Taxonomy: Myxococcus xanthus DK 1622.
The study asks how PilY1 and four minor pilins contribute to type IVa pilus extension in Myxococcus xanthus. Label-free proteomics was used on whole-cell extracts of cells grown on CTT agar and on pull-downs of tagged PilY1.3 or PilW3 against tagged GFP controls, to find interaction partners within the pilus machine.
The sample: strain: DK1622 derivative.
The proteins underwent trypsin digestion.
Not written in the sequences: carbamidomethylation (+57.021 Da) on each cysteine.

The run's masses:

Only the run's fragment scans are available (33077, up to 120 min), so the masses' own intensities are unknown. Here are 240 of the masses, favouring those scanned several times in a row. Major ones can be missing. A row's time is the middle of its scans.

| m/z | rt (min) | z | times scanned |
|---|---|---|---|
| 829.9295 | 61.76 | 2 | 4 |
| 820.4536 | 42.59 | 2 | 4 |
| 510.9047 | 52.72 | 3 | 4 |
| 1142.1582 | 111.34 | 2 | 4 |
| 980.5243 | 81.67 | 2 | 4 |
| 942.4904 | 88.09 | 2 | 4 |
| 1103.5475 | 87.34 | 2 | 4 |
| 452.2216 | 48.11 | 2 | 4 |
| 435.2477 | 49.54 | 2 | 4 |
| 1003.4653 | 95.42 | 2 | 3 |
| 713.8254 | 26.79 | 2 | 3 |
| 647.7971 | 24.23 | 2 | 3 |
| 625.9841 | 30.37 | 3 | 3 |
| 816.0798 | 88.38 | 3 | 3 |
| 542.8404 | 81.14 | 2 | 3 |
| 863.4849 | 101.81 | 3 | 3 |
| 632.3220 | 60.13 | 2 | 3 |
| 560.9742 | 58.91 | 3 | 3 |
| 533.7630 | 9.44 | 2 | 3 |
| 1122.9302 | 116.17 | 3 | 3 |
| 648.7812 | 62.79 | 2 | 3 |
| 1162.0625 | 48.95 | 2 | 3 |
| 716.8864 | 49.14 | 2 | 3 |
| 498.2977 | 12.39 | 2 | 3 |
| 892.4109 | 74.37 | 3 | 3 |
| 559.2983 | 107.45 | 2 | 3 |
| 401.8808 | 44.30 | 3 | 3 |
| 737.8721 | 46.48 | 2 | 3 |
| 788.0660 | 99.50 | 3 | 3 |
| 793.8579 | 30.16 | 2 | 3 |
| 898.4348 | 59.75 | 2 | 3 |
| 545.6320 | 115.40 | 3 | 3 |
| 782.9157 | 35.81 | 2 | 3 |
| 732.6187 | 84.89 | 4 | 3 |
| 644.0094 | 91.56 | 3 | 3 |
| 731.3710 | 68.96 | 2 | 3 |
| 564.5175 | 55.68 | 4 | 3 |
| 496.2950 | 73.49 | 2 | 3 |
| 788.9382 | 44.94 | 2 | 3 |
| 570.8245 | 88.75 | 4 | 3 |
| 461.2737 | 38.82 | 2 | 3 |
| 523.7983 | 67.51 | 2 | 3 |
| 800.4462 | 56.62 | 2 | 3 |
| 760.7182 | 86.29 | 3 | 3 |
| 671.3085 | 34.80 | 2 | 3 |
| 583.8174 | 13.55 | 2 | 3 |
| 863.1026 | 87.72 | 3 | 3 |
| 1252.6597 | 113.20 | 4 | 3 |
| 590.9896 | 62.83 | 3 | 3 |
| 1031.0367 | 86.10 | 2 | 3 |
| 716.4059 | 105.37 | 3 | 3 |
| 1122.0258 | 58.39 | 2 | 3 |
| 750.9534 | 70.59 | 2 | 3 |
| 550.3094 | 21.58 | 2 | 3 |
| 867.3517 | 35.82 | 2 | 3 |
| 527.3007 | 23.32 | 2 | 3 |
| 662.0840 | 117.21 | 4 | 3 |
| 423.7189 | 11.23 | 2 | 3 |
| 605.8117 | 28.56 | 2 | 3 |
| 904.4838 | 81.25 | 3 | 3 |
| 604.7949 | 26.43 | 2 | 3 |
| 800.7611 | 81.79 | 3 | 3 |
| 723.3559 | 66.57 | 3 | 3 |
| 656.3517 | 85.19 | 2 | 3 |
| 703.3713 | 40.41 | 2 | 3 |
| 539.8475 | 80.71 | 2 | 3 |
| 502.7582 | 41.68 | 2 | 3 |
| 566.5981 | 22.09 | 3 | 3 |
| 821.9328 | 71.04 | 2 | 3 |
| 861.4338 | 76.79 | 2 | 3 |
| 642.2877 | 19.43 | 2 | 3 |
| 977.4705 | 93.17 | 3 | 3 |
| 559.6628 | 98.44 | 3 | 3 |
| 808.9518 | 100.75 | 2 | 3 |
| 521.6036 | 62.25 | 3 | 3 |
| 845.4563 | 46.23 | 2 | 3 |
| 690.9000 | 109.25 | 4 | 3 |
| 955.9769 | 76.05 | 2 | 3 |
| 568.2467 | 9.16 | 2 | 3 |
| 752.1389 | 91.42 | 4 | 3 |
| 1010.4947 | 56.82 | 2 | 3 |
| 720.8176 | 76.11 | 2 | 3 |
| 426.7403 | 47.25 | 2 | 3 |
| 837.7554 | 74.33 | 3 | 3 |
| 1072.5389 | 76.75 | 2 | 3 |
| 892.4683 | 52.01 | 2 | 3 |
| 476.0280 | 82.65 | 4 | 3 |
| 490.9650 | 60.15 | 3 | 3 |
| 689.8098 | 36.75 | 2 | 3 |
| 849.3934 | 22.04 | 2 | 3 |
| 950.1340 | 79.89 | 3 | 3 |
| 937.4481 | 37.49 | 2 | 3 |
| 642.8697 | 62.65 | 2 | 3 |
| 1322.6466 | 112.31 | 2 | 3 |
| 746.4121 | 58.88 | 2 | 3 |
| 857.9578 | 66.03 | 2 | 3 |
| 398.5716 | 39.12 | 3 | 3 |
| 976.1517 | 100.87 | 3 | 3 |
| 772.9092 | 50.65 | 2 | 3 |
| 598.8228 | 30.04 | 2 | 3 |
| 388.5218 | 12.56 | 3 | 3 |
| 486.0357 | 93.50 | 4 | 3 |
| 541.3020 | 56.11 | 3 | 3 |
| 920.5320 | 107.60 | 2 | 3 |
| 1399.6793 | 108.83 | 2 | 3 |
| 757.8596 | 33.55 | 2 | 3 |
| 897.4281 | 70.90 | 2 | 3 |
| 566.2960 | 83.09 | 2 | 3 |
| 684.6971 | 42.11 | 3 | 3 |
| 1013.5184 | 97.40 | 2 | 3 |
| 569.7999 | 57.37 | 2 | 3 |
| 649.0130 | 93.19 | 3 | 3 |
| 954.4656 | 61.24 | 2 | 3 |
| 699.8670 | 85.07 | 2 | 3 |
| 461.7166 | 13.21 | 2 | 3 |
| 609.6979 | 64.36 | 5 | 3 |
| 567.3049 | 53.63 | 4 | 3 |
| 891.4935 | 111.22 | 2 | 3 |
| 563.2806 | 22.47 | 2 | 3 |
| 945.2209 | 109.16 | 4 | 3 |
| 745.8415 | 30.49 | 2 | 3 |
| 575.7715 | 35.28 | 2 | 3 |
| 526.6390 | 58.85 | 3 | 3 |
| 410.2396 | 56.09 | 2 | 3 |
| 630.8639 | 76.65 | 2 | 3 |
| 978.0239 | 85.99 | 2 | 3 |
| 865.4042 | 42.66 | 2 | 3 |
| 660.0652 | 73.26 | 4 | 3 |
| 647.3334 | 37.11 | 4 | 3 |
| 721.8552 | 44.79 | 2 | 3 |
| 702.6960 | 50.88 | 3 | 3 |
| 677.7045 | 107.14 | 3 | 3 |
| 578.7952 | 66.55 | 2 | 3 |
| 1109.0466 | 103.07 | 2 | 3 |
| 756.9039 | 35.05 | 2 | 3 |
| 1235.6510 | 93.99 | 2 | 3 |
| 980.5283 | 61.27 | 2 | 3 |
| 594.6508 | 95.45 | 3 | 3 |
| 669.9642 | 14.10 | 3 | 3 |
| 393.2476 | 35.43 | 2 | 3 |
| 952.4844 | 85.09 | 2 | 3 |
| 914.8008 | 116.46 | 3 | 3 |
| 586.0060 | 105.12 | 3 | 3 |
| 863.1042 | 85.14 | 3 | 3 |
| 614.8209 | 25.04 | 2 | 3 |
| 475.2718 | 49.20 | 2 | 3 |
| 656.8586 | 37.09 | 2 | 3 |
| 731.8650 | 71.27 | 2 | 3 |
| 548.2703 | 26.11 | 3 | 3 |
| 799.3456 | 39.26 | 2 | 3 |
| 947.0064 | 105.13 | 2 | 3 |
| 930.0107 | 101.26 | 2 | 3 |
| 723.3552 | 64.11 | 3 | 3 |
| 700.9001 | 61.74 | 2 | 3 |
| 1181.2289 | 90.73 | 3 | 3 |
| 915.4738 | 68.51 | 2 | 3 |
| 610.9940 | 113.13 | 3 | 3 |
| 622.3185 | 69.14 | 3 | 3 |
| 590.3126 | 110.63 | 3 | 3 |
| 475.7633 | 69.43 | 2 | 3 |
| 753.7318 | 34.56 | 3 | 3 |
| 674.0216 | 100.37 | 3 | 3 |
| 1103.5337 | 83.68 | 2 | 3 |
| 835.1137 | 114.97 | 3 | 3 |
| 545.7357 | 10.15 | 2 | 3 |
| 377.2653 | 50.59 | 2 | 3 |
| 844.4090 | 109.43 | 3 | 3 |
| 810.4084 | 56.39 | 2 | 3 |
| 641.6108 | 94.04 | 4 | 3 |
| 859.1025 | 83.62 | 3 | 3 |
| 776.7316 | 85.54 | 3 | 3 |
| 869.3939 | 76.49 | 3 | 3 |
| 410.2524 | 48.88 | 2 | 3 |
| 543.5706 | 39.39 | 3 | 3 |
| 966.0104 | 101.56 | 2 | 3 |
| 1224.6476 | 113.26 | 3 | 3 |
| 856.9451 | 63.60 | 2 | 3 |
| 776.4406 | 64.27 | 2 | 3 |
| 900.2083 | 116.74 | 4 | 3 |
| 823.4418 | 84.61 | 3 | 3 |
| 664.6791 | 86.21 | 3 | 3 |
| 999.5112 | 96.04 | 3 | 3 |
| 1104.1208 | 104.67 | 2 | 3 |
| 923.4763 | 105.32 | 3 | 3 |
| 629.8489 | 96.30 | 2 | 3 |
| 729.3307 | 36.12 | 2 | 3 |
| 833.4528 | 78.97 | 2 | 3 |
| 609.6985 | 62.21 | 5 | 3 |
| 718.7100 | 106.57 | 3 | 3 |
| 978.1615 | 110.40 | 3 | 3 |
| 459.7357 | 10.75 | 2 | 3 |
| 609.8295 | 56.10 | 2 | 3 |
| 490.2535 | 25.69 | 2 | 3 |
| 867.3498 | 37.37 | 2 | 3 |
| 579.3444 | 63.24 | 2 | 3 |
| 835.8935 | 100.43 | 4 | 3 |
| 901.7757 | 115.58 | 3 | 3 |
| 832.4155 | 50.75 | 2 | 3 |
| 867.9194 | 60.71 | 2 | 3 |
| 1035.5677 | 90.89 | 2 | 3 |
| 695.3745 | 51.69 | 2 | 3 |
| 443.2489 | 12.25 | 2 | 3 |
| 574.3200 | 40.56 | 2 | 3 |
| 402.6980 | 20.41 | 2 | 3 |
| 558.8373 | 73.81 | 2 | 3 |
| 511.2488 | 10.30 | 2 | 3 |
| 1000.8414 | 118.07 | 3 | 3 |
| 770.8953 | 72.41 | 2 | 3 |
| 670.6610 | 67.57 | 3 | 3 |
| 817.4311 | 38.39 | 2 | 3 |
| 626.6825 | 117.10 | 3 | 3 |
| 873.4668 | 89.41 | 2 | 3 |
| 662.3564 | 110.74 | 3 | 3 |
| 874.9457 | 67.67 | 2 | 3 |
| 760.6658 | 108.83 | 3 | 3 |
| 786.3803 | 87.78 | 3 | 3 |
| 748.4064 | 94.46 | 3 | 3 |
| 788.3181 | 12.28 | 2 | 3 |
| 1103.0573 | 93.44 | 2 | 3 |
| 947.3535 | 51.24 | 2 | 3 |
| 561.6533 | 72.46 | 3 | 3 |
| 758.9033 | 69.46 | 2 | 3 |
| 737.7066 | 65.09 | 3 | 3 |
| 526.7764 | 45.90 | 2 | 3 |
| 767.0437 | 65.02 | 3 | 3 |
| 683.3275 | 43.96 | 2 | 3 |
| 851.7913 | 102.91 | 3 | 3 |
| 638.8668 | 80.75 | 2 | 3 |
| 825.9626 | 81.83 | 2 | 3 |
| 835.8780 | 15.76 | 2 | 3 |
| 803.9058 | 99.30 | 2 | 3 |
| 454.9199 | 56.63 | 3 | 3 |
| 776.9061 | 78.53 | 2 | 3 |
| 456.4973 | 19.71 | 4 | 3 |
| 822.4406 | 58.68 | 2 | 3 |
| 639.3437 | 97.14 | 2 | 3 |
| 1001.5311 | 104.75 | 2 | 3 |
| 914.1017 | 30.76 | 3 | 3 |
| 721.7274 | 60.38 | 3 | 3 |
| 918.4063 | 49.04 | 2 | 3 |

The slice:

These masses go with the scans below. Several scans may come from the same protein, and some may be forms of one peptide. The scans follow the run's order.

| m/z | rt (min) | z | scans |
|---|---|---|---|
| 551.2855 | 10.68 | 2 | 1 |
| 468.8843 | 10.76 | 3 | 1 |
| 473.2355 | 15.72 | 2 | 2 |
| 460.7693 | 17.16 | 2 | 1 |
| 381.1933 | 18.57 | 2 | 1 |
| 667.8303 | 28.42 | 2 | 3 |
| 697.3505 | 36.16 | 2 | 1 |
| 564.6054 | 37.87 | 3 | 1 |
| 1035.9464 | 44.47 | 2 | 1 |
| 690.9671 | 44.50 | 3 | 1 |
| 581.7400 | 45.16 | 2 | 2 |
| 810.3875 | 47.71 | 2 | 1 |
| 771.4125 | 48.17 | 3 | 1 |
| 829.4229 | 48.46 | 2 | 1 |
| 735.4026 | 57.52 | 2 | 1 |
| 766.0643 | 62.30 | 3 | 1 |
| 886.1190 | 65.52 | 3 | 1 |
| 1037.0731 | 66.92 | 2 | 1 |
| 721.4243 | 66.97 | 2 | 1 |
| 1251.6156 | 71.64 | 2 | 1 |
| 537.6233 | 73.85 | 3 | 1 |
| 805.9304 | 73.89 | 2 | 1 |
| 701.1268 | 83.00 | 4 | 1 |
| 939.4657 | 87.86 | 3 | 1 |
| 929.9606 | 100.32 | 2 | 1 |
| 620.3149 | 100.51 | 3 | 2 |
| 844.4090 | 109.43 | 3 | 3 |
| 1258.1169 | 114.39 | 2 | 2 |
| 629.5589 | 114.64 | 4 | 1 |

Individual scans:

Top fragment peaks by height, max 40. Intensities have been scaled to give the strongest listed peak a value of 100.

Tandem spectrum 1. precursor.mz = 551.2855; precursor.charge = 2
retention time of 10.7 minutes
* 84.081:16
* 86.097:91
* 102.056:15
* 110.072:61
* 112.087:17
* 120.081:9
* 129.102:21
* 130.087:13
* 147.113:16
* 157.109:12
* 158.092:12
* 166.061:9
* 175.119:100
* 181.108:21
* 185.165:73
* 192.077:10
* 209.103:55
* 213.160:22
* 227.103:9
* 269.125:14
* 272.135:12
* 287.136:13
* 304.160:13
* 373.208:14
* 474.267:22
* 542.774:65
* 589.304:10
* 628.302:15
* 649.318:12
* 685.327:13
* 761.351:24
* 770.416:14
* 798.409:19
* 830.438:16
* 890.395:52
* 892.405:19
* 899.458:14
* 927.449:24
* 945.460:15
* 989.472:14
Matches: {"RDVQEGIER": 0.99}
Identified fragments: imm L/I 86.097 | imm E 102.056 | imm R-17 112.087 | y1-18 157.109 | y1-17 158.092 | y1 175.119 | b2 272.135 | y2-17 287.136 | y2 304.160 | y4 474.267 | parent-17^2 542.774 | b5 628.302 | b6 685.327 | a7 770.416 | b7 798.409 | y7 830.438 | a8 899.458 | b8 927.449 | y8 945.460

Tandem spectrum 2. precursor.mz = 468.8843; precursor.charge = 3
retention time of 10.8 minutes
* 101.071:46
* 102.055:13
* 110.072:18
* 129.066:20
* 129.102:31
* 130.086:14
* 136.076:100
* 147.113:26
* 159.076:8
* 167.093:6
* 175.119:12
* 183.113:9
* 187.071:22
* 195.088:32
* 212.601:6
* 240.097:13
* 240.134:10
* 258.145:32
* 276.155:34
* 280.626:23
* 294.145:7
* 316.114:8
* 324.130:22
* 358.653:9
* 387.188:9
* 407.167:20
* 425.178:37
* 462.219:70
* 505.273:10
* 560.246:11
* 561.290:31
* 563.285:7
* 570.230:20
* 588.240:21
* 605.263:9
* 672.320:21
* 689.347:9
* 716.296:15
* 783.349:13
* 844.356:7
Matches: {"GHETYQQVGEEK": 0.99}
Identified fragments: imm Q 101.071 | imm E 102.055 | imm H 110.072 | y1-18 129.102 | y1-17 130.086 | imm Y 136.076 | y1 147.113 | GE-28 internal 159.076 | a2 167.093 | GE internal 187.071 | b2 195.088 | y2-18 258.145 | y2 276.155 | GEE internal 316.114 | b3 324.130 | b6^2 358.653 | y3-18 387.188 | b4-18 407.167 | b4 425.178 | y4 462.219 | a5 560.246 | y5 561.290 | b5-18 570.230 | b5 588.240 | y6-17 672.320 | y6 689.347 | b6 716.296 | b7 844.356

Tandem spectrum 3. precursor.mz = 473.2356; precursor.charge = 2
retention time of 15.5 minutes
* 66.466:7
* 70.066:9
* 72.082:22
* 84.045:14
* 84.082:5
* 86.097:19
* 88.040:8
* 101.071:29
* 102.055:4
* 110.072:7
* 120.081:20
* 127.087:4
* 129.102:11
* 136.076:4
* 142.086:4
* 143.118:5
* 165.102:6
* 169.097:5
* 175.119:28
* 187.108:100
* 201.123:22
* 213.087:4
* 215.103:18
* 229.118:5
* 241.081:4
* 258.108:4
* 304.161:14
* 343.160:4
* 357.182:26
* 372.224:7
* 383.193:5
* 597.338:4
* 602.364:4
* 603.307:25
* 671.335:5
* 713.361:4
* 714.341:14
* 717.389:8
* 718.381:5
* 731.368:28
Matches: {"DVQEGIER": 0.95}
Identified fragments: imm V 72.082 | imm E-18 84.045 | imm L/I 86.097 | a1 88.040 | imm Q 101.071 | imm E 102.055 | y1 175.119 | a2 187.108 | b2 215.103 | QE internal 258.108 | y2 304.161 | b3 343.160 | y6-18^2 357.182 | y5 603.307 | y6-18 713.361 | y6-17 714.341 | y6 731.368

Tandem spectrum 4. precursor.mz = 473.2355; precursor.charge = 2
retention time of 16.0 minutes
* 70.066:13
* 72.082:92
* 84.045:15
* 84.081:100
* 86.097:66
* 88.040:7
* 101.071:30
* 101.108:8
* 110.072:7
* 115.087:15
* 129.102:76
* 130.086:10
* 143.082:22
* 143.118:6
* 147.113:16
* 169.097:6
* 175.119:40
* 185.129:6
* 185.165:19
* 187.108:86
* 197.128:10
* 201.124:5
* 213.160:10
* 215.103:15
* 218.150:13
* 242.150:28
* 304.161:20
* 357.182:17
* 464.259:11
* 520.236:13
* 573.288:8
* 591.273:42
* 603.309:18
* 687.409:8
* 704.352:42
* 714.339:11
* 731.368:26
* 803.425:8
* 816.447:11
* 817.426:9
The same precursor as scan 3. Shared peaks include scan 3's b2, y1, y2, y5 and y6.
Matches: {"DVQEGIER": 0.98}
Identified fragments: imm V 72.082 | imm E-18 84.045 | imm L/I 86.097 | a1 88.040 | imm Q 101.071 | y1 175.119 | a2 187.108 | b2 215.103 | y2 304.161 | y6-18^2 357.182 | y5 603.309 | y6-17 714.339 | y6 731.368
Looks chimeric with: AAVLASEER, 2+, precursor 473.26. Ions: b2 143.082 | b3 242.150 | y4 520.236 | y5 591.273 | y7 803.425

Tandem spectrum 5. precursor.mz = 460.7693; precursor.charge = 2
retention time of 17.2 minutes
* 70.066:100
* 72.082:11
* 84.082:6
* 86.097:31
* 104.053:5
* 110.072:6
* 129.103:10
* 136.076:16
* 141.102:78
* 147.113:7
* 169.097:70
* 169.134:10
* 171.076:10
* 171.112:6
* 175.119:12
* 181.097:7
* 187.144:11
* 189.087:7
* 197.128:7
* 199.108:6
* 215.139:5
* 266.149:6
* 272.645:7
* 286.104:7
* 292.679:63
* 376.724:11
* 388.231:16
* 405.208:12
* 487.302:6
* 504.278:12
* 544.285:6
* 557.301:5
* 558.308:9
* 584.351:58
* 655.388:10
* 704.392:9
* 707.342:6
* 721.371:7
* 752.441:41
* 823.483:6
Matches: {"PAPAPVAAAR": 0.99}
Identified fragments: imm P 70.066 | imm V 72.082 | a2 141.102 | b2 169.097 | PV-28 internal 169.134 | VA internal 171.112 | y1 175.119 | PV internal 197.128 | b3 266.149 | y6^2 292.679 | y8^2 376.724 | y4 388.231 | y5 487.302 | y6 584.351 | y7 655.388 | y8 752.441 | y9 823.483

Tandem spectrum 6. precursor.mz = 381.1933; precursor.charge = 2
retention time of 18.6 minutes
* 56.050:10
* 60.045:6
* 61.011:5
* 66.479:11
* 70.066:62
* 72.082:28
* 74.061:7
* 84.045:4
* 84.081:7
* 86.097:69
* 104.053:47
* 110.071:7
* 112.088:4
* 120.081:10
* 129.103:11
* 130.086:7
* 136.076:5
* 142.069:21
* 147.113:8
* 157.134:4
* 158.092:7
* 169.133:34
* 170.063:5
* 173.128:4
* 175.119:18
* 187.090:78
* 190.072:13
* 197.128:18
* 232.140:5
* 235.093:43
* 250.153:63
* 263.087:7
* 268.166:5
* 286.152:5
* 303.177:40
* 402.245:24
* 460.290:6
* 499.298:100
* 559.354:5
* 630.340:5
Matches: {"MMPVAGR": 0.99}
Identified fragments: imm P 70.066 | imm V 72.082 | imm M 104.053 | imm R-17 112.088 | y1-17 158.092 | PV-28 internal 169.133 | y1 175.119 | PV internal 197.128 | y2 232.140 | a2 235.093 | y5^2 250.153 | b2 263.087 | PVA internal 268.166 | y3-17 286.152 | y3 303.177 | y4 402.245 | y5 499.298 | y6 630.340

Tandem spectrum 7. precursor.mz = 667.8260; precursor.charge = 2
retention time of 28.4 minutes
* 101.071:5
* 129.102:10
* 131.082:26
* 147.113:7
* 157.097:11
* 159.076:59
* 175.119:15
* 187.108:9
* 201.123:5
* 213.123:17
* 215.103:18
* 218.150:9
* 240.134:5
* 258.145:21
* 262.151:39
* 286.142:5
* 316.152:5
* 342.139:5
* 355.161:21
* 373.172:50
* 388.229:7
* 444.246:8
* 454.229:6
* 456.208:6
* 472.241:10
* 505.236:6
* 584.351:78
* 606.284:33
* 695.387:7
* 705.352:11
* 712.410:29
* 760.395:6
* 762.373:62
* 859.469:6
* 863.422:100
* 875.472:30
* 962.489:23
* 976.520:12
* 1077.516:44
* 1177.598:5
Matches: {"SAVDVTGVTQDSR": 0.90}
Identified fragments: imm Q 101.071 | a2 131.082 | b2 159.076 | y1 175.119 | VD-28 internal 187.108 | VT internal 201.123 | VD internal 215.103 | b3-18 240.134 | b3 258.145 | y2 262.151 | AVD internal 286.142 | DVT internal 316.152 | b4-18 355.161 | b4 373.172 | a5 444.246 | b5-18 454.229 | b5 472.241 | y4 505.236 | y5 606.284 | y6 705.352 | y7 762.373 | y8 863.422 | y9 962.489 | y10 1077.516
Looks chimeric with: VGSNTYQPVNVR, 2+, precursor 667.35. Ions: b2 157.097 | y3 388.229 | y5 584.351 | y6 712.410 | y7 875.472 | y8 976.520 | y10 1177.598

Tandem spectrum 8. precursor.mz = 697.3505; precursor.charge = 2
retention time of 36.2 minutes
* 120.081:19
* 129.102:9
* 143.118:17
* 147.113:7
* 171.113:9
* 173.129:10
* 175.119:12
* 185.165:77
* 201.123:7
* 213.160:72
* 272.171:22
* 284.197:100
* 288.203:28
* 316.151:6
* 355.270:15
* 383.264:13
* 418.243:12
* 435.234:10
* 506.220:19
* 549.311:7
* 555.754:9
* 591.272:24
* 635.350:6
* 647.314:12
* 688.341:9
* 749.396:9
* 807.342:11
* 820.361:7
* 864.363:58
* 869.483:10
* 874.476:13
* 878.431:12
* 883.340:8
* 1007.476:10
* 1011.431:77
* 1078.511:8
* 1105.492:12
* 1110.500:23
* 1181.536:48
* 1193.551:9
Matches: {"VIAVFGCGGDRDK": 0.99}
Identified fragments: imm F 120.081 | y1-18 129.102 | AV-28 internal 143.118 | y1 147.113 | AV internal 171.113 | a2 185.165 | b2 213.160 | b3 284.197 | a4 355.270 | b4 383.264 | y3 418.243 | y9^2 506.220 | y10^2 555.754 | y11^2 591.272 | y6 647.314 | parent-18^2 688.341 | y7 807.342 | y8 864.363 | y9 1011.431 | y10 1110.500 | y11 1181.536

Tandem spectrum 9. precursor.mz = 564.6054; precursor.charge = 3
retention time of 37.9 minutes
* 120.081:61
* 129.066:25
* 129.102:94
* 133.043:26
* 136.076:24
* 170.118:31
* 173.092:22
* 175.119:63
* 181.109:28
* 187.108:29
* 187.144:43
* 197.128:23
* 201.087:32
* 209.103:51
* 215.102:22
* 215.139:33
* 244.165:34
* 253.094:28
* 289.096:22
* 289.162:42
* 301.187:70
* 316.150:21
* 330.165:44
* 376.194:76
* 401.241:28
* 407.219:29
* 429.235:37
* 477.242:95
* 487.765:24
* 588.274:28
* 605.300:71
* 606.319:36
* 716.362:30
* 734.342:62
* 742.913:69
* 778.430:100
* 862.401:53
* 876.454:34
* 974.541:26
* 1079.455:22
Matches: {"LTDVLAGCGAEQTSGGR": 0.99}
Identified fragments: AG internal 129.066 | imm C(cam) 133.043 | AE-28 internal 173.092 | y1 175.119 | DV-28 internal 187.108 | a2 187.144 | b2-18 197.128 | AE internal 201.087 | DV internal 215.102 | b2 215.139 | AGC internal 289.096 | y3 289.162 | TDV internal 316.150 | b3 330.165 | y4 376.194 | a4 401.241 | b4 429.235 | y5 477.242 | y6-17 588.274 | y6 605.300 | y7 734.342 | y9 862.401 | y11 1079.455

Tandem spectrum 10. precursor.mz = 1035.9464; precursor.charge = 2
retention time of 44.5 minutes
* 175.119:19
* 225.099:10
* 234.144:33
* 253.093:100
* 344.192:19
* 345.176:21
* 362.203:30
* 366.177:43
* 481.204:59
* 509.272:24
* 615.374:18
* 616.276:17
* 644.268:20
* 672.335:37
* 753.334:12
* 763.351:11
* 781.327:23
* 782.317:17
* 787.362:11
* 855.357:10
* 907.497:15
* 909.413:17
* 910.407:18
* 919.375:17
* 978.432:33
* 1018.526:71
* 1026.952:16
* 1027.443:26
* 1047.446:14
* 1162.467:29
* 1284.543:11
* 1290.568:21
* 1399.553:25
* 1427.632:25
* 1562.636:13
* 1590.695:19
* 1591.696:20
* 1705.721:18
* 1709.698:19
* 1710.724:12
Matches: {"DHLDYHKDMEDYFQSK": 0.99}
Identified fragments: a2 225.099 | y2 234.144 | b2 253.093 | y3-18 344.192 | y3-17 345.176 | y3 362.203 | b3 366.177 | b4 481.204 | y4 509.272 | a5 616.276 | b5 644.268 | y5 672.335 | a6 753.334 | b6 781.327 | y6 787.362 | b13^2 855.357 | b7 909.413 | b14^2 919.375 | y15^2 978.432 | parent-18^2 1026.952 | parent-17^2 1027.443 | y8 1047.446 | y9 1162.467 | b10 1284.543 | y10 1290.568 | b11 1399.553 | y11 1427.632 | b12 1562.636 | y12 1590.695 | y12 M+1 1591.696 | y13 1705.721 | b13 1709.698

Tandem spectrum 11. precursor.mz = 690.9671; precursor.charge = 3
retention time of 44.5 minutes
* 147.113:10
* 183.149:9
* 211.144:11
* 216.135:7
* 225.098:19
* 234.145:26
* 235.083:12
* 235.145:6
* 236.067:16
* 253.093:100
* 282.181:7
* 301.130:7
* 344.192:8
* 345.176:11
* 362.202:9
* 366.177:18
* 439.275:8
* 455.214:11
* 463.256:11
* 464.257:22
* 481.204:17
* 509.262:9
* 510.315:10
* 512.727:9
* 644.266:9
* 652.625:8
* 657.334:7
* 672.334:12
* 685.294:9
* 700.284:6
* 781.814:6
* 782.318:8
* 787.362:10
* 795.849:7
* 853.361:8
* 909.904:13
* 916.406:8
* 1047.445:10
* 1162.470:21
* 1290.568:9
Same neutral mass as scan 10, at another charge and at about the same time. Shared peaks include that scan's b5, y2, y3, y5, y6, y8, y9 and y10.
Matches: {"DHLDYHKDMEDYFQSK": 0.99}
Identified fragments: y1 147.113 | y2-18 216.135 | a2 225.098 | y2 234.145 | b2-18 235.083 | b2 253.093 | YH internal 301.130 | y3-18 344.192 | y3-17 345.176 | y3 362.202 | b3 366.177 | b7^2 455.214 | b4 481.204 | b8^2 512.727 | b5 644.266 | y15^3 652.625 | y5 672.334 | parent-17^3 685.294 | b11^2 700.284 | b12^2 781.814 | b12^2 M+1 782.318 | y6 787.362 | y12^2 795.849 | y13^2 853.361 | y14^2 909.904 | y7 916.406 | y8 1047.445 | y9 1162.470 | y10 1290.568

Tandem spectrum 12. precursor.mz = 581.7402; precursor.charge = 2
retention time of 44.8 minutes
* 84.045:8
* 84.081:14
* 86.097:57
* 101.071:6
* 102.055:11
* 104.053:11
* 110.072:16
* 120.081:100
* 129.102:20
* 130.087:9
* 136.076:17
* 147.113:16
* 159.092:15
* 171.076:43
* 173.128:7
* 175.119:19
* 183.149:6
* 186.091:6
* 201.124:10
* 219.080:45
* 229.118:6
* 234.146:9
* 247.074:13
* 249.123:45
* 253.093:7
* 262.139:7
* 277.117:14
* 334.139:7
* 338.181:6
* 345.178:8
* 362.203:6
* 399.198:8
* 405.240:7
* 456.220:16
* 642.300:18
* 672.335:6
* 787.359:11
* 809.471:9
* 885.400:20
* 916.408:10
Relative to scan 10, this peptide measures about 908.41 Da lighter. Recurring here: that scan's y2, y3, y5 and y6.
Matches: {"DMEDYFQSK": 0.99}
Identified fragments: imm E-18 84.045 | imm K-17 84.081 | imm Q 101.071 | imm E 102.055 | imm M 104.053 | imm F 120.081 | y1-18 129.102 | y1-17 130.087 | imm Y 136.076 | y1 147.113 | a2 219.080 | y2 234.146 | b2 247.074 | y3-17 345.178 | y3 362.203 | y5 672.335 | y6 787.359 | y7 916.408

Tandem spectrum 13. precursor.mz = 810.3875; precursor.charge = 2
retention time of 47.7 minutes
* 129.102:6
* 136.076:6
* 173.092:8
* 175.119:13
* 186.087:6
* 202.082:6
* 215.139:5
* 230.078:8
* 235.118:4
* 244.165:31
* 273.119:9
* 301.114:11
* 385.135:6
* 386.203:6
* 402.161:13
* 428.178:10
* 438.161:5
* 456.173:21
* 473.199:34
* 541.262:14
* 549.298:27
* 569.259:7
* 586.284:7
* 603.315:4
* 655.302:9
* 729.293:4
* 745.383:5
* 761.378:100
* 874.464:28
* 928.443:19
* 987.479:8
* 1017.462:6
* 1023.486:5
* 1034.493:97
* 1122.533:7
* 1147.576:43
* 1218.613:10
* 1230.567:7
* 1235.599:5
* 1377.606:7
Matches: {"ATDNAICIPDTSVSR": 0.99}
Identified fragments: b2 173.092 | y1 175.119 | NA internal 186.087 | DN-28 internal 202.082 | DN internal 230.078 | DNA internal 301.114 | b4-17 385.135 | b4 402.161 | b5-17 456.173 | b5 473.199 | y5 549.298 | b6-17 569.259 | b6 586.284 | b7-17 729.293 | y7 761.378 | y8 874.464 | y9-17 1017.462 | y9 1034.493 | y10 1147.576 | y11 1218.613

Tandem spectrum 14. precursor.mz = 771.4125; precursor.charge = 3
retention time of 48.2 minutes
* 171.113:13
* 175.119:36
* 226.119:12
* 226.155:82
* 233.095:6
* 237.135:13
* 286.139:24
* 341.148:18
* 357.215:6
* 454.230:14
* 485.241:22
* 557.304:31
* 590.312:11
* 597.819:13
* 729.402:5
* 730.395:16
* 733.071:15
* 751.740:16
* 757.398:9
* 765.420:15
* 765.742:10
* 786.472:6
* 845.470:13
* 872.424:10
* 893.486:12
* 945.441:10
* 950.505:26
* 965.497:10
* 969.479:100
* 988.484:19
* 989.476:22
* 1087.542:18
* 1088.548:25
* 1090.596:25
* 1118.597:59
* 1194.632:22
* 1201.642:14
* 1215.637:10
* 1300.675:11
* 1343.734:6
Matches: {"DTPRPVVQGPAPKPWEPAVDR": 0.90}
Identified fragments: AV internal 171.113 | y1 175.119 | GPA internal 226.119 | PK internal 226.155 | a3 286.139 | y8^2 485.241 | y5 557.304 | y10^2 597.819 | y20^3 733.071 | b7 765.420 | parent-17^3 765.742 | y7 872.424 | b8 893.486 | b9 950.505 | y8 969.479 | y20-17^2 1090.596 | b11 1118.597 | y10 1194.632 | b12 1215.637 | b13 1343.734

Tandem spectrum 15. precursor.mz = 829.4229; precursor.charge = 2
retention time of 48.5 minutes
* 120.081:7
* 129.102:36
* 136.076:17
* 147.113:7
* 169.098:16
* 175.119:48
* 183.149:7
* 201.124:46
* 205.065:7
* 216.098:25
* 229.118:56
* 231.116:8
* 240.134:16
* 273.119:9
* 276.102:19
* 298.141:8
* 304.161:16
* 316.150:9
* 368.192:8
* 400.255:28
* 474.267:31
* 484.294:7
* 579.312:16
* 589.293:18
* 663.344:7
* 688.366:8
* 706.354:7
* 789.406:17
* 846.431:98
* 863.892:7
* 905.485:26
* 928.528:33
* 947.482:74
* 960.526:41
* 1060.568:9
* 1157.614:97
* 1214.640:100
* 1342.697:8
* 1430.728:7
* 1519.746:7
Matches: {"VESQGPLTGTVDAVER": 0.99}
Identified fragments: y1 175.119 | a2 201.124 | SQ internal 216.098 | b2 229.118 | SQG internal 273.119 | b3-18 298.141 | y2 304.161 | b3 316.150 | y4 474.267 | y11^2 579.312 | y5 589.293 | y13-17^2 663.344 | y6 688.366 | y7 789.406 | y8 846.431 | y9 947.482 | y10 1060.568 | y11 1157.614 | y12 1214.640 | y13 1342.697

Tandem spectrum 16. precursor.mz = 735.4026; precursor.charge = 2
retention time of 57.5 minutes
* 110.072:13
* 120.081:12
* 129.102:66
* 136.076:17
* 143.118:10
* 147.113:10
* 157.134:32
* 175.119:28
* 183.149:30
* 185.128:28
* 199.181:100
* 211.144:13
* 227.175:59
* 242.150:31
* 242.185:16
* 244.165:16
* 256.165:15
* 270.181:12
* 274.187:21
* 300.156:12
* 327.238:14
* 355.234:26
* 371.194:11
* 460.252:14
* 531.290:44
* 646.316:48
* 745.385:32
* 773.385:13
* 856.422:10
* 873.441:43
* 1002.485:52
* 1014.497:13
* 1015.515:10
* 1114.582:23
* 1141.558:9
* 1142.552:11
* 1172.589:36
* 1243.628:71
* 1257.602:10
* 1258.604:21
Matches: {"LIAGLEQVDAGEVR": 0.99}
Identified fragments: IA-28 internal 157.134 | y1 175.119 | IA internal 185.128 | a2 199.181 | b2 227.175 | IAG internal 242.150 | y2 274.187 | GLE internal 300.156 | a4 327.238 | b4 355.234 | LEQ internal 371.194 | y4 460.252 | y5 531.290 | y6 646.316 | y7 745.385 | y8-17 856.422 | y8 873.441 | y9 1002.485 | y11 1172.589 | y12 1243.628

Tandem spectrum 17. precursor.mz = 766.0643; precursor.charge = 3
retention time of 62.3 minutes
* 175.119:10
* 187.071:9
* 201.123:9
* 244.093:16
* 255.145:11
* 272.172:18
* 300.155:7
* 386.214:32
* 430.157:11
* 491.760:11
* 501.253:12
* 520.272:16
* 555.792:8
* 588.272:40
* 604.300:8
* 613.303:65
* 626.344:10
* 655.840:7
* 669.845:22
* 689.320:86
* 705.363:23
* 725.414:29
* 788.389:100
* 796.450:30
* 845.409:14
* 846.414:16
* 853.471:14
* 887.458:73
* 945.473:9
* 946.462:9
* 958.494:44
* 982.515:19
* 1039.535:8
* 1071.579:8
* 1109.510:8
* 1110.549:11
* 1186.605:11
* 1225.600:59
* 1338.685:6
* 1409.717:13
Matches: {"RPLMGAVAGEGADLAVVTSDNPR": 0.99}
Identified fragments: y1 175.119 | GE internal 187.071 | VT internal 201.123 | GEG internal 244.093 | y2-17 255.145 | y2 272.172 | ADL internal 300.155 | y3 386.214 | b10^2 491.760 | b11^2 520.272 | b12^2 555.792 | y5 588.272 | b13-18^2 604.300 | b13^2 613.303 | b6 626.344 | b14^2 669.845 | y6 689.320 | b15^2 705.363 | b7 725.414 | y7 788.389 | b8 796.450 | b9 853.471 | y8 887.458 | y9 958.494 | b10 982.515 | b11 1039.535 | y10 1071.579 | y11 1186.605 | b13 1225.600 | b14 1338.685 | b15 1409.717

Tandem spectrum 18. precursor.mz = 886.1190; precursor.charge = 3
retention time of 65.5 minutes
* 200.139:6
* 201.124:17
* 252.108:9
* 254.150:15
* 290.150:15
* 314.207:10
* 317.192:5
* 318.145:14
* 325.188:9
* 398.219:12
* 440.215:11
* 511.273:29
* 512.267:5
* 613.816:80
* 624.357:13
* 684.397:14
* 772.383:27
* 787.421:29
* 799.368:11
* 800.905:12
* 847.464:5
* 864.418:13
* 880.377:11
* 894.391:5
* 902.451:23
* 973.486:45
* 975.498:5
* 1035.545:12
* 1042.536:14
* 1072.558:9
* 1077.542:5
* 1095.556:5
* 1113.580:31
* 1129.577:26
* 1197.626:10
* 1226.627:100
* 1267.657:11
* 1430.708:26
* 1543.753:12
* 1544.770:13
Matches: {"AKLEELQTEAPGYPGVADYLGHAAR": 0.99}
Identified fragments: b2 200.139 | PGV internal 254.150 | y3 317.192 | PGY internal 318.145 | PGVA internal 325.188 | b7-17^2 398.219 | PGVAD internal 440.215 | y5 511.273 | y12^2 613.816 | y6 624.357 | b6 684.397 | y15^2 772.383 | y7 787.421 | y8 902.451 | y9 973.486 | b9 1042.536 | y10 1072.558 | b10-18 1095.556 | b10 1113.580 | y11 1129.577 | y12 1226.627 | b12 1267.657 | b13 1430.708 | y15 1543.753

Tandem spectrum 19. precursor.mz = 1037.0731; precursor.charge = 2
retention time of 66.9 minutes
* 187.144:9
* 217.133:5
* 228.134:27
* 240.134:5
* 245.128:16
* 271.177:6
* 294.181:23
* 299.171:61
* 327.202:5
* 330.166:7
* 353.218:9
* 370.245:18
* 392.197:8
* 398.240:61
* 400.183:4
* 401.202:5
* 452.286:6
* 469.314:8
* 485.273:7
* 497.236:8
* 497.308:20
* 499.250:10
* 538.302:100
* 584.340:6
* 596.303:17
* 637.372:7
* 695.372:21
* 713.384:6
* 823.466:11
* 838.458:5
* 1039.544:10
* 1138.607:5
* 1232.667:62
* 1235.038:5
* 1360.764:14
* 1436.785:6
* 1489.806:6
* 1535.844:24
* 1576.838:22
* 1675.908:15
Matches: {"GAVAVVSEKPVPSSQVPFFK": 0.99}
Identified fragments: PF-28 internal 217.133 | b3 228.134 | PF internal 245.128 | a4 271.177 | y2 294.181 | b4 299.171 | a5 370.245 | PFF internal 392.197 | b5 398.240 | PSSQ internal 400.183 | a6 469.314 | b6 497.308 | PSSQV internal 499.250 | y4 538.302 | b7 584.340 | PVPSSQ internal 596.303 | y5 637.372 | b8-18 695.372 | b8 713.384 | b9-18 823.466 | y15^2 838.458 | y11 1232.667 | y12 1360.764 | b15 1436.785 | y13 1489.806 | b16 1535.844 | y14 1576.838 | y15 1675.908

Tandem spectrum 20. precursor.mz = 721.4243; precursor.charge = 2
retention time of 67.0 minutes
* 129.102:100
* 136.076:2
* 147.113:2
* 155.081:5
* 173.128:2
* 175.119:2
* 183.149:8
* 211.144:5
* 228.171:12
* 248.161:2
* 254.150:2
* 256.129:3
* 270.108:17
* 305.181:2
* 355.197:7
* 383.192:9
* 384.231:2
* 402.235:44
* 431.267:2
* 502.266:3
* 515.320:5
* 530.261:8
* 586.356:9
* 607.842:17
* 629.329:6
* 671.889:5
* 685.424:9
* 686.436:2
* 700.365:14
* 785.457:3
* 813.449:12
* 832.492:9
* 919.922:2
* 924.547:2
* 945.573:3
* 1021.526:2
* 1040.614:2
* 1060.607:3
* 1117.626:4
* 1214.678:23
Matches: {"VKPGDLFVAIPGTK": 0.99}
Identified fragments: y1-18 129.102 | y1 147.113 | PG internal 155.081 | b2-17 211.144 | b2 228.171 | y2 248.161 | PGT internal 256.129 | PGD internal 270.108 | y3 305.181 | PGDL internal 383.192 | y4 402.235 | LFVA internal 431.267 | y5 515.320 | PGDLF internal 530.261 | y6 586.356 | y12^2 607.842 | PGDLFV internal 629.329 | y13^2 671.889 | y7 685.424 | y8 832.492 | y9 945.573 | b10 1040.614 | y10 1060.607 | y11 1117.626 | y12 1214.678

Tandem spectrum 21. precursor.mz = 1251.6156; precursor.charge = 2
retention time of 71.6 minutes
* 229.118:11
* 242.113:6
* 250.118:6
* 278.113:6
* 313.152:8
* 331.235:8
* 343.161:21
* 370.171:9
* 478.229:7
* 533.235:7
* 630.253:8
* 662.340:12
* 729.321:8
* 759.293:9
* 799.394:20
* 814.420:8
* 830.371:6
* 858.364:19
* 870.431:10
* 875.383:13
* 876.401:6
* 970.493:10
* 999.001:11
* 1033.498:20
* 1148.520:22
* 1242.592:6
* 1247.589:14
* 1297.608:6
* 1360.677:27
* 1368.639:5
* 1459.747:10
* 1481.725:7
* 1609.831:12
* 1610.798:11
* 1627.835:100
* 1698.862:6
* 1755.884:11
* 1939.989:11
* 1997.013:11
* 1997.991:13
Matches: {"VENYGPSGAPAVLVDYAHTDDALK": 0.99}
Identified fragments: b2 229.118 | GPS internal 242.113 | NY-28 internal 250.118 | NY internal 278.113 | PSGA internal 313.152 | y3 331.235 | b3 343.161 | y6 662.340 | b7-18 729.321 | y7 799.394 | y15^2 814.420 | b9-17 858.364 | y8 870.431 | b9 875.383 | y19^2 970.493 | y20^2 999.001 | y9 1033.498 | y10 1148.520 | parent-18^2 1242.592 | y11 1247.589 | y12 1360.677 | y13 1459.747 | y15-18 1609.831 | y15-17 1610.798 | y15 1627.835 | y16 1698.862 | y17 1755.884 | y19 1939.989 | y20 1997.013

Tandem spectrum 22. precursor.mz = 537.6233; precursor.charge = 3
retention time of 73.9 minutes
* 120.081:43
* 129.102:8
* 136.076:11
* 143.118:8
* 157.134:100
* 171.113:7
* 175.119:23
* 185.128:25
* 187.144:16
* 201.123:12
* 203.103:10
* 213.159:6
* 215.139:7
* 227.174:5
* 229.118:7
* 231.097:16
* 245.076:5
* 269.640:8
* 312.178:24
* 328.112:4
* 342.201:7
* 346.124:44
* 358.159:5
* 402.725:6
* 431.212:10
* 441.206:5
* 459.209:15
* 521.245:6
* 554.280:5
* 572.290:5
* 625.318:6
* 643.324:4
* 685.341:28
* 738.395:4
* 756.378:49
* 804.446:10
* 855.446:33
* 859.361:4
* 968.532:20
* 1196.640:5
Matches: {"AITEDILVAFPEHR": 0.99}
Identified fragments: imm F 120.081 | VA-28 internal 143.118 | a2 157.134 | VA internal 171.113 | y1 175.119 | b2 185.128 | IT-28 internal 187.144 | DI-28 internal 201.123 | TE-28 internal 203.103 | LV internal 213.159 | IT internal 215.139 | IL internal 227.174 | DI internal 229.118 | TE internal 231.097 | ED internal 245.076 | y4^2 269.640 | y2 312.178 | TED-18 internal 328.112 | DIL internal 342.201 | TED internal 346.124 | EDI internal 358.159 | ITED internal 459.209 | y4-17 521.245 | b6-18 625.318 | b6 643.324 | y5 685.341 | y6 756.378 | y7 855.446 | y8 968.532 | y10 1196.640

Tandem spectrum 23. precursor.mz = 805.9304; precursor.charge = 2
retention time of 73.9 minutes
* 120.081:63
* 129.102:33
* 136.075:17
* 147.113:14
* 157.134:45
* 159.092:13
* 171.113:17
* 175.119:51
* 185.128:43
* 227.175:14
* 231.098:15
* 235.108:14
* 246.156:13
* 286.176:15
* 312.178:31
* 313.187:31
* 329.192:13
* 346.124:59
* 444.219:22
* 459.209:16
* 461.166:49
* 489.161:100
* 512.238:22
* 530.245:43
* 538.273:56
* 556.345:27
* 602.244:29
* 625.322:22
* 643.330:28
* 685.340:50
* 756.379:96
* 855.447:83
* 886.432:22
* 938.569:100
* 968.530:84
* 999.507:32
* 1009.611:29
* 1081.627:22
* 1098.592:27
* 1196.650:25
Same neutral mass as scan 22, at another charge and at about the same time. The peaks in common include that scan's b6, y1, y2, y5, y6, y7, y8 and y10.
Matches: {"AITEDILVAFPEHR": 0.99}
Identified fragments: imm F 120.081 | a2 157.134 | VA internal 171.113 | y1 175.119 | b2 185.128 | IL internal 227.175 | TE internal 231.098 | b3 286.176 | y2 312.178 | TED internal 346.124 | ITED internal 459.209 | b5-18 512.238 | b5 530.245 | y4 538.273 | b6-18 625.322 | b6 643.330 | y5 685.340 | y6 756.379 | y7 855.447 | y8 968.530 | y10 1196.650

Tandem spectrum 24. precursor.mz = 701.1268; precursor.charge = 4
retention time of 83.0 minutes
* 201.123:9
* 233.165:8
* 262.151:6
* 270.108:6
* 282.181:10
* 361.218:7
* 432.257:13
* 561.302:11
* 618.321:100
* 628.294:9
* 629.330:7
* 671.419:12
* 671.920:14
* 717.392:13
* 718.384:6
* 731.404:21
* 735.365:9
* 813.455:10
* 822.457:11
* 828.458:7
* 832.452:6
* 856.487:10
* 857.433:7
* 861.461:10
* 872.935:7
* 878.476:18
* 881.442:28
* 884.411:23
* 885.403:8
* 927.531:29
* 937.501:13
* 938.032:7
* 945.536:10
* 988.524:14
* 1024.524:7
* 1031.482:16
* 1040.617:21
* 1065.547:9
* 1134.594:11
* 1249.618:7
Matches: {"VKPGDLFVAIPGTKEDGAQFIGEAVSR": 0.90}
Identified fragments: y2 262.151 | PGD internal 270.108 | AIP internal 282.181 | y3 361.218 | y4 432.257 | y5 561.302 | y6 618.321 | PGTKED internal 628.294 | PGDLFV internal 629.330 | y7 731.404 | b8 856.487 | y17-17^2 872.935 | y8 878.476 | y17^2 881.442 | b9 927.531 | y9-18 988.524 | b10 1040.617 | y11 1134.594 | y12 1249.618

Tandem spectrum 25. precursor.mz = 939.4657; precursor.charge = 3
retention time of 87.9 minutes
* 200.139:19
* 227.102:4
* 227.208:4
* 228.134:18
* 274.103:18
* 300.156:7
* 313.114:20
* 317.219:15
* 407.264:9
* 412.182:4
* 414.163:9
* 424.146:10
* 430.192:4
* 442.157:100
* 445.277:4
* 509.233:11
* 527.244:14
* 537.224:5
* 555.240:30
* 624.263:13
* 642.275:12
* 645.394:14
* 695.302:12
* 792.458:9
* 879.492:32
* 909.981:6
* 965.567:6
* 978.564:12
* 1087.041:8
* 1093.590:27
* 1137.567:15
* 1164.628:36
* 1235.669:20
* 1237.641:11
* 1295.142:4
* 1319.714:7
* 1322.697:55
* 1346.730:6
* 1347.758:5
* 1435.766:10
Matches: {"M[Oxidation]AWKFSRQGSGEISAADVSFSLQGIK": 0.90}
Identified fragments: SGE internal 274.103 | GEI internal 300.156 | y3 317.219 | y4 445.277 | y6 645.394 | y7 792.458 | y8 879.492 | y9 978.564 | y10 1093.590 | y11 1164.628 | y12 1235.669 | y13 1322.697

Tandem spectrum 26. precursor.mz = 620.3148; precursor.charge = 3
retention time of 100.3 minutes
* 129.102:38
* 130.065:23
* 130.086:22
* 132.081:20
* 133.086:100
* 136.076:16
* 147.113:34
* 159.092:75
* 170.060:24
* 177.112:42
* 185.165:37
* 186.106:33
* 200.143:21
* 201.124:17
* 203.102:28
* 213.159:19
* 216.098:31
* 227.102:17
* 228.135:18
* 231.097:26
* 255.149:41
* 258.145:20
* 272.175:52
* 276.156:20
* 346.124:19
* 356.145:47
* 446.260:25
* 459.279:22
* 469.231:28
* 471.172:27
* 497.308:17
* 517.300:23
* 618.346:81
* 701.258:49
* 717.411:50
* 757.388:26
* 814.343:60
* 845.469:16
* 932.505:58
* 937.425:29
Matches: {"TEDPEEIISQVTAGIEK": 0.99}
Identified fragments: y1-18 129.102 | y1-17 130.086 | y1 147.113 | a2 203.102 | b2 231.097 | y2-18 258.145 | y2 276.156 | b3 346.124 | PEE internal 356.145 | y4 446.260 | PEEI internal 469.231 | EDPE internal 471.172 | y5 517.300 | y6 618.346 | b6 701.258 | y7 717.411 | b7 814.343 | y8 845.469 | y9 932.505

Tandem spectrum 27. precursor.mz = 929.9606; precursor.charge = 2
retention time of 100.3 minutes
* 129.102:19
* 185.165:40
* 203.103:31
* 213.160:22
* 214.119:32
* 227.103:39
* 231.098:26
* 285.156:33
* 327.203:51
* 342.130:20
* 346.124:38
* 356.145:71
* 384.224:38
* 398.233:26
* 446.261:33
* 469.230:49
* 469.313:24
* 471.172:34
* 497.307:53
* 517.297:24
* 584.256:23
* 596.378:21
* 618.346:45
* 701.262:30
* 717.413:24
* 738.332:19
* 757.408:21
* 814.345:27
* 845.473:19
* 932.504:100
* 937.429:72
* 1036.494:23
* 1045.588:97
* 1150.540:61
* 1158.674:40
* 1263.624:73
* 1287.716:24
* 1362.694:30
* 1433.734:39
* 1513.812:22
Same neutral mass as scan 26, at another charge and at about the same time. The peaks in common include scan 26's b6, b7, y4, y5, y6, y7, y8 and y9.
Matches: {"TEDPEEIISQVTAGIEK": 0.90}
Identified fragments: y1-18 129.102 | a2 203.103 | b2 231.098 | EDP internal 342.130 | b3 346.124 | PEE internal 356.145 | y4 446.261 | PEEI internal 469.230 | EDPE internal 471.172 | y5 517.297 | y6 618.346 | b6 701.262 | y7 717.413 | y14^2 757.408 | b7 814.345 | y8 845.473 | y9 932.504 | y10 1045.588 | y11 1158.674 | y12 1287.716 | y14 1513.812
Looks chimeric with: LVGGVAVINVGAATETEMK, 2+, precursor 930.00. Ions: b2 213.160 | b4 327.203 | b6 497.307 | b7 596.378 | y6 738.332 | y9 937.429 | y10 1036.494 | y11 1150.540 | y12 1263.624 | y13 1362.694 | y14 1433.734

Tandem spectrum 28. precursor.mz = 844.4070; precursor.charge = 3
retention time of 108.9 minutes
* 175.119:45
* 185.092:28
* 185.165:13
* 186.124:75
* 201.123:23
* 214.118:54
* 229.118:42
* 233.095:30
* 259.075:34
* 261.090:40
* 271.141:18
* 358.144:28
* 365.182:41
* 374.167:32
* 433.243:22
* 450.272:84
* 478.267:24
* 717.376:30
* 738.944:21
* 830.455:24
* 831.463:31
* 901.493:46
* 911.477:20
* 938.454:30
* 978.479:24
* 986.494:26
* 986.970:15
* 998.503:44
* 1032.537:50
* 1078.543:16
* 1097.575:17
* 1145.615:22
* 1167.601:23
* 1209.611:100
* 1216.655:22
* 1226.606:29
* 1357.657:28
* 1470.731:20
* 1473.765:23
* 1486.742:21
Matches: {"EM[Oxidation]VEAGVETVIMEVSSHALAQER": 0.90}
Identified fragments: y1 175.119 | b2-18 259.075 | b3-18 358.144 | y8 911.477 | y18^2 978.479 | y9 998.503 | y20^2 1078.543 | y10 1097.575 | y11 1226.606 | y12 1357.657 | y13 1470.731

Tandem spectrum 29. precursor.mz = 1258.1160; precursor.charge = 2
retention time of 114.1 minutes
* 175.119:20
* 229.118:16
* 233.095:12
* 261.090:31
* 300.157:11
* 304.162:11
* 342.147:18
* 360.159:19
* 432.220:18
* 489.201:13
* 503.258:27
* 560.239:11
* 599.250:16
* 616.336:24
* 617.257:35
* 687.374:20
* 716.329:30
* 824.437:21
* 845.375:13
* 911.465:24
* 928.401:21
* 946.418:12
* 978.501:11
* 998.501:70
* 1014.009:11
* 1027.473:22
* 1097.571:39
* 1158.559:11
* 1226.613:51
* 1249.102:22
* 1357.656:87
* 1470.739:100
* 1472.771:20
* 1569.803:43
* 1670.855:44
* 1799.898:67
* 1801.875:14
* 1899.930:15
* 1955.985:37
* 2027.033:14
Relative to scan 28, the neutral mass is about 15.98 Da lighter. The peaks in common include that scan's y1, y8, y9, y10, y11, y12, y13 and y18^2.
Matches: {"EMVEAGVETVIMEVSSHALAQER": 0.99}
Identified fragments: y1 175.119 | VE internal 229.118 | a2 233.095 | b2 261.090 | VEA internal 300.157 | y2 304.162 | b3-18 342.147 | b3 360.159 | y3 432.220 | b4 489.201 | y4 503.258 | b5 560.239 | b6-18 599.250 | y5 616.336 | b6 617.257 | y6 687.374 | b7 716.329 | y7 824.437 | b8 845.375 | y8 911.465 | b9-18 928.401 | b9 946.418 | y18^2 978.501 | y9 998.501 | y19^2 1014.009 | b10-18 1027.473 | y10 1097.571 | y11 1226.613 | parent-18^2 1249.102 | y12 1357.656 | y13 1470.739 | y14 1569.803 | y15 1670.855 | y16 1799.898 | y18 1955.985 | y19 2027.033

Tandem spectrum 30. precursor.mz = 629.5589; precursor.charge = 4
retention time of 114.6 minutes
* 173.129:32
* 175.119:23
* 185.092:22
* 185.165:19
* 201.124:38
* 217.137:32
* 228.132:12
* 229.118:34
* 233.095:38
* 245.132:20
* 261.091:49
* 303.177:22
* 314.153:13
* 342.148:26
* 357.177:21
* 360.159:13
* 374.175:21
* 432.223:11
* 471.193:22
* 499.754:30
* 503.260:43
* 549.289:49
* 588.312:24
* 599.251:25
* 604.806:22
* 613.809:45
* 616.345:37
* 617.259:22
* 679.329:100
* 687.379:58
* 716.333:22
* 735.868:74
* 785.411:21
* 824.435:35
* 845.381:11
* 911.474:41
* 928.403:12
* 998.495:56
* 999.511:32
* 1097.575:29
The same neutral mass as scan 29, in a different charge state. The peaks in common include scan 29's y3, y4, y5, y6, y7, y8, y9 and y10.
Matches: {"EMVEAGVETVIMEVSSHALAQER": 0.99}
Identified fragments: TV-28 internal 173.129 | y1 175.119 | TV internal 201.124 | IM-28 internal 217.137 | AGV internal 228.132 | VE internal 229.118 | a2 233.095 | IM internal 245.132 | b2 261.091 | b3-18 342.148 | VEAG internal 357.177 | b3 360.159 | IME internal 374.175 | y3 432.223 | b4-18 471.193 | y9^2 499.754 | y4 503.260 | y10^2 549.289 | b6-18 599.251 | y11-18^2 604.806 | y11^2 613.809 | y5 616.345 | b6 617.259 | y12^2 679.329 | y6 687.379 | b7 716.333 | y13^2 735.868 | y14^2 785.411 | y7 824.435 | b8 845.381 | y8 911.474 | b9-18 928.403 | y9 998.495 | y10 1097.575

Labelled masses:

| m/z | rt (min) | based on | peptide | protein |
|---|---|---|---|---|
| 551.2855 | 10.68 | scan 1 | RDVQEGIER | murE |
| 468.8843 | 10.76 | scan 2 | GHETYQQVGEEK | murE |
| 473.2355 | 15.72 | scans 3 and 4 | DVQEGIER | murE |
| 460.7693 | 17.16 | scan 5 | PAPAPVAAAR | FHA domain protein (Q1D3F9) |
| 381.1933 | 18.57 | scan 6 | MMPVAGR | murE |
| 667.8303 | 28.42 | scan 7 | SAVDVTGVTQDSR | murE |
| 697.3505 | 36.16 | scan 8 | VIAVFGCGGDRDK | murE |
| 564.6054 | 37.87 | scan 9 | LTDVLAGCGAEQTSGGR | murE |
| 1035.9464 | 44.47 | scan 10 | DHLDYHKDMEDYFQSK | murE |
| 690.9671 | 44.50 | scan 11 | DHLDYHKDMEDYFQSK | murE |
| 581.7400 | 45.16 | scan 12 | DMEDYFQSK | murE |
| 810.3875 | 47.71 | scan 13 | ATDNAICIPDTSVSR | FHA domain protein (Q1D3F9) |
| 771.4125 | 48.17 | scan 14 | DTPRPVVQGPAPKPWEPAVDR | FHA domain protein (Q1D3F9) |
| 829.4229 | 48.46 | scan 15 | VESQGPLTGTVDAVER | Sugar ABC transporter, ATP-binding protein (Q1D1E6) |
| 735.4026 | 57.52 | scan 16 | LIAGLEQVDAGEVR | Sugar ABC transporter, ATP-binding protein (Q1D1E6) |
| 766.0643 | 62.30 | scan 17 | RPLMGAVAGEGADLAVVTSDNPR | murE |
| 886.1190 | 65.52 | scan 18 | AKLEELQTEAPGYPGVADYLGHAAR | FHA domain protein (Q1D3F9) |
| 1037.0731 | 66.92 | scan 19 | GAVAVVSEKPVPSSQVPFFK | murE |
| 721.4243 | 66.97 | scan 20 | VKPGDLFVAIPGTK | murE |
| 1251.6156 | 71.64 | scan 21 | VENYGPSGAPAVLVDYAHTDDALK | murE |
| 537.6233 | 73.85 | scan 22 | AITEDILVAFPEHR | FHA domain protein (Q1D3F9) |
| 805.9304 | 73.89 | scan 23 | AITEDILVAFPEHR | FHA domain protein (Q1D3F9) |
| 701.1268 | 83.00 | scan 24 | VKPGDLFVAIPGTKEDGAQFIGEAVSR | murE |
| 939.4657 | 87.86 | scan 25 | M[Oxidation]AWKFSRQGSGEISAADVSFSLQGIK | murE |
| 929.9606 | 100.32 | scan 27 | TEDPEEIISQVTAGIEK | murE |
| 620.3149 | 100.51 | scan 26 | TEDPEEIISQVTAGIEK | murE |
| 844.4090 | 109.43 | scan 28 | EM[Oxidation]VEAGVETVIMEVSSHALAQER | murE |
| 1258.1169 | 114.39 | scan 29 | EMVEAGVETVIMEVSSHALAQER | murE |
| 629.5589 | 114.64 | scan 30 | EMVEAGVETVIMEVSSHALAQER | murE |

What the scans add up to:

- Scans 1, 2, 3, 4, 6, 7, 8, 9, 10, 11, 12, 17, 19, 20, 21, 24, 25, 26, 27, 28, 29 and 30: 17 peptides of UDP-N-acetylmuramoyl-L-alanyl-D-glutamate--2,6-diaminopimelate ligase (murE, Q1D0S5). These scans cover residues 3-32, 34-80, 165-187, 204-219, 255-280, 320-335, 339-362, 376-388, 391-430 and 477-488 of its 507 residues.
- Scans 5, 13, 14, 18, 22 and 23: 5 peptides of FHA domain protein (MXAN_4648, Q1D3F9). These scans cover residues 37-46, 71-85, 265-289, 361-374 and 391-411 of its 581 residues.
- Scans 15 and 16: 2 peptides of Sugar ABC transporter, ATP-binding protein (MXAN_5377, Q1D1E6). These scans cover residues 48-61 and 282-297 of its 362 residues.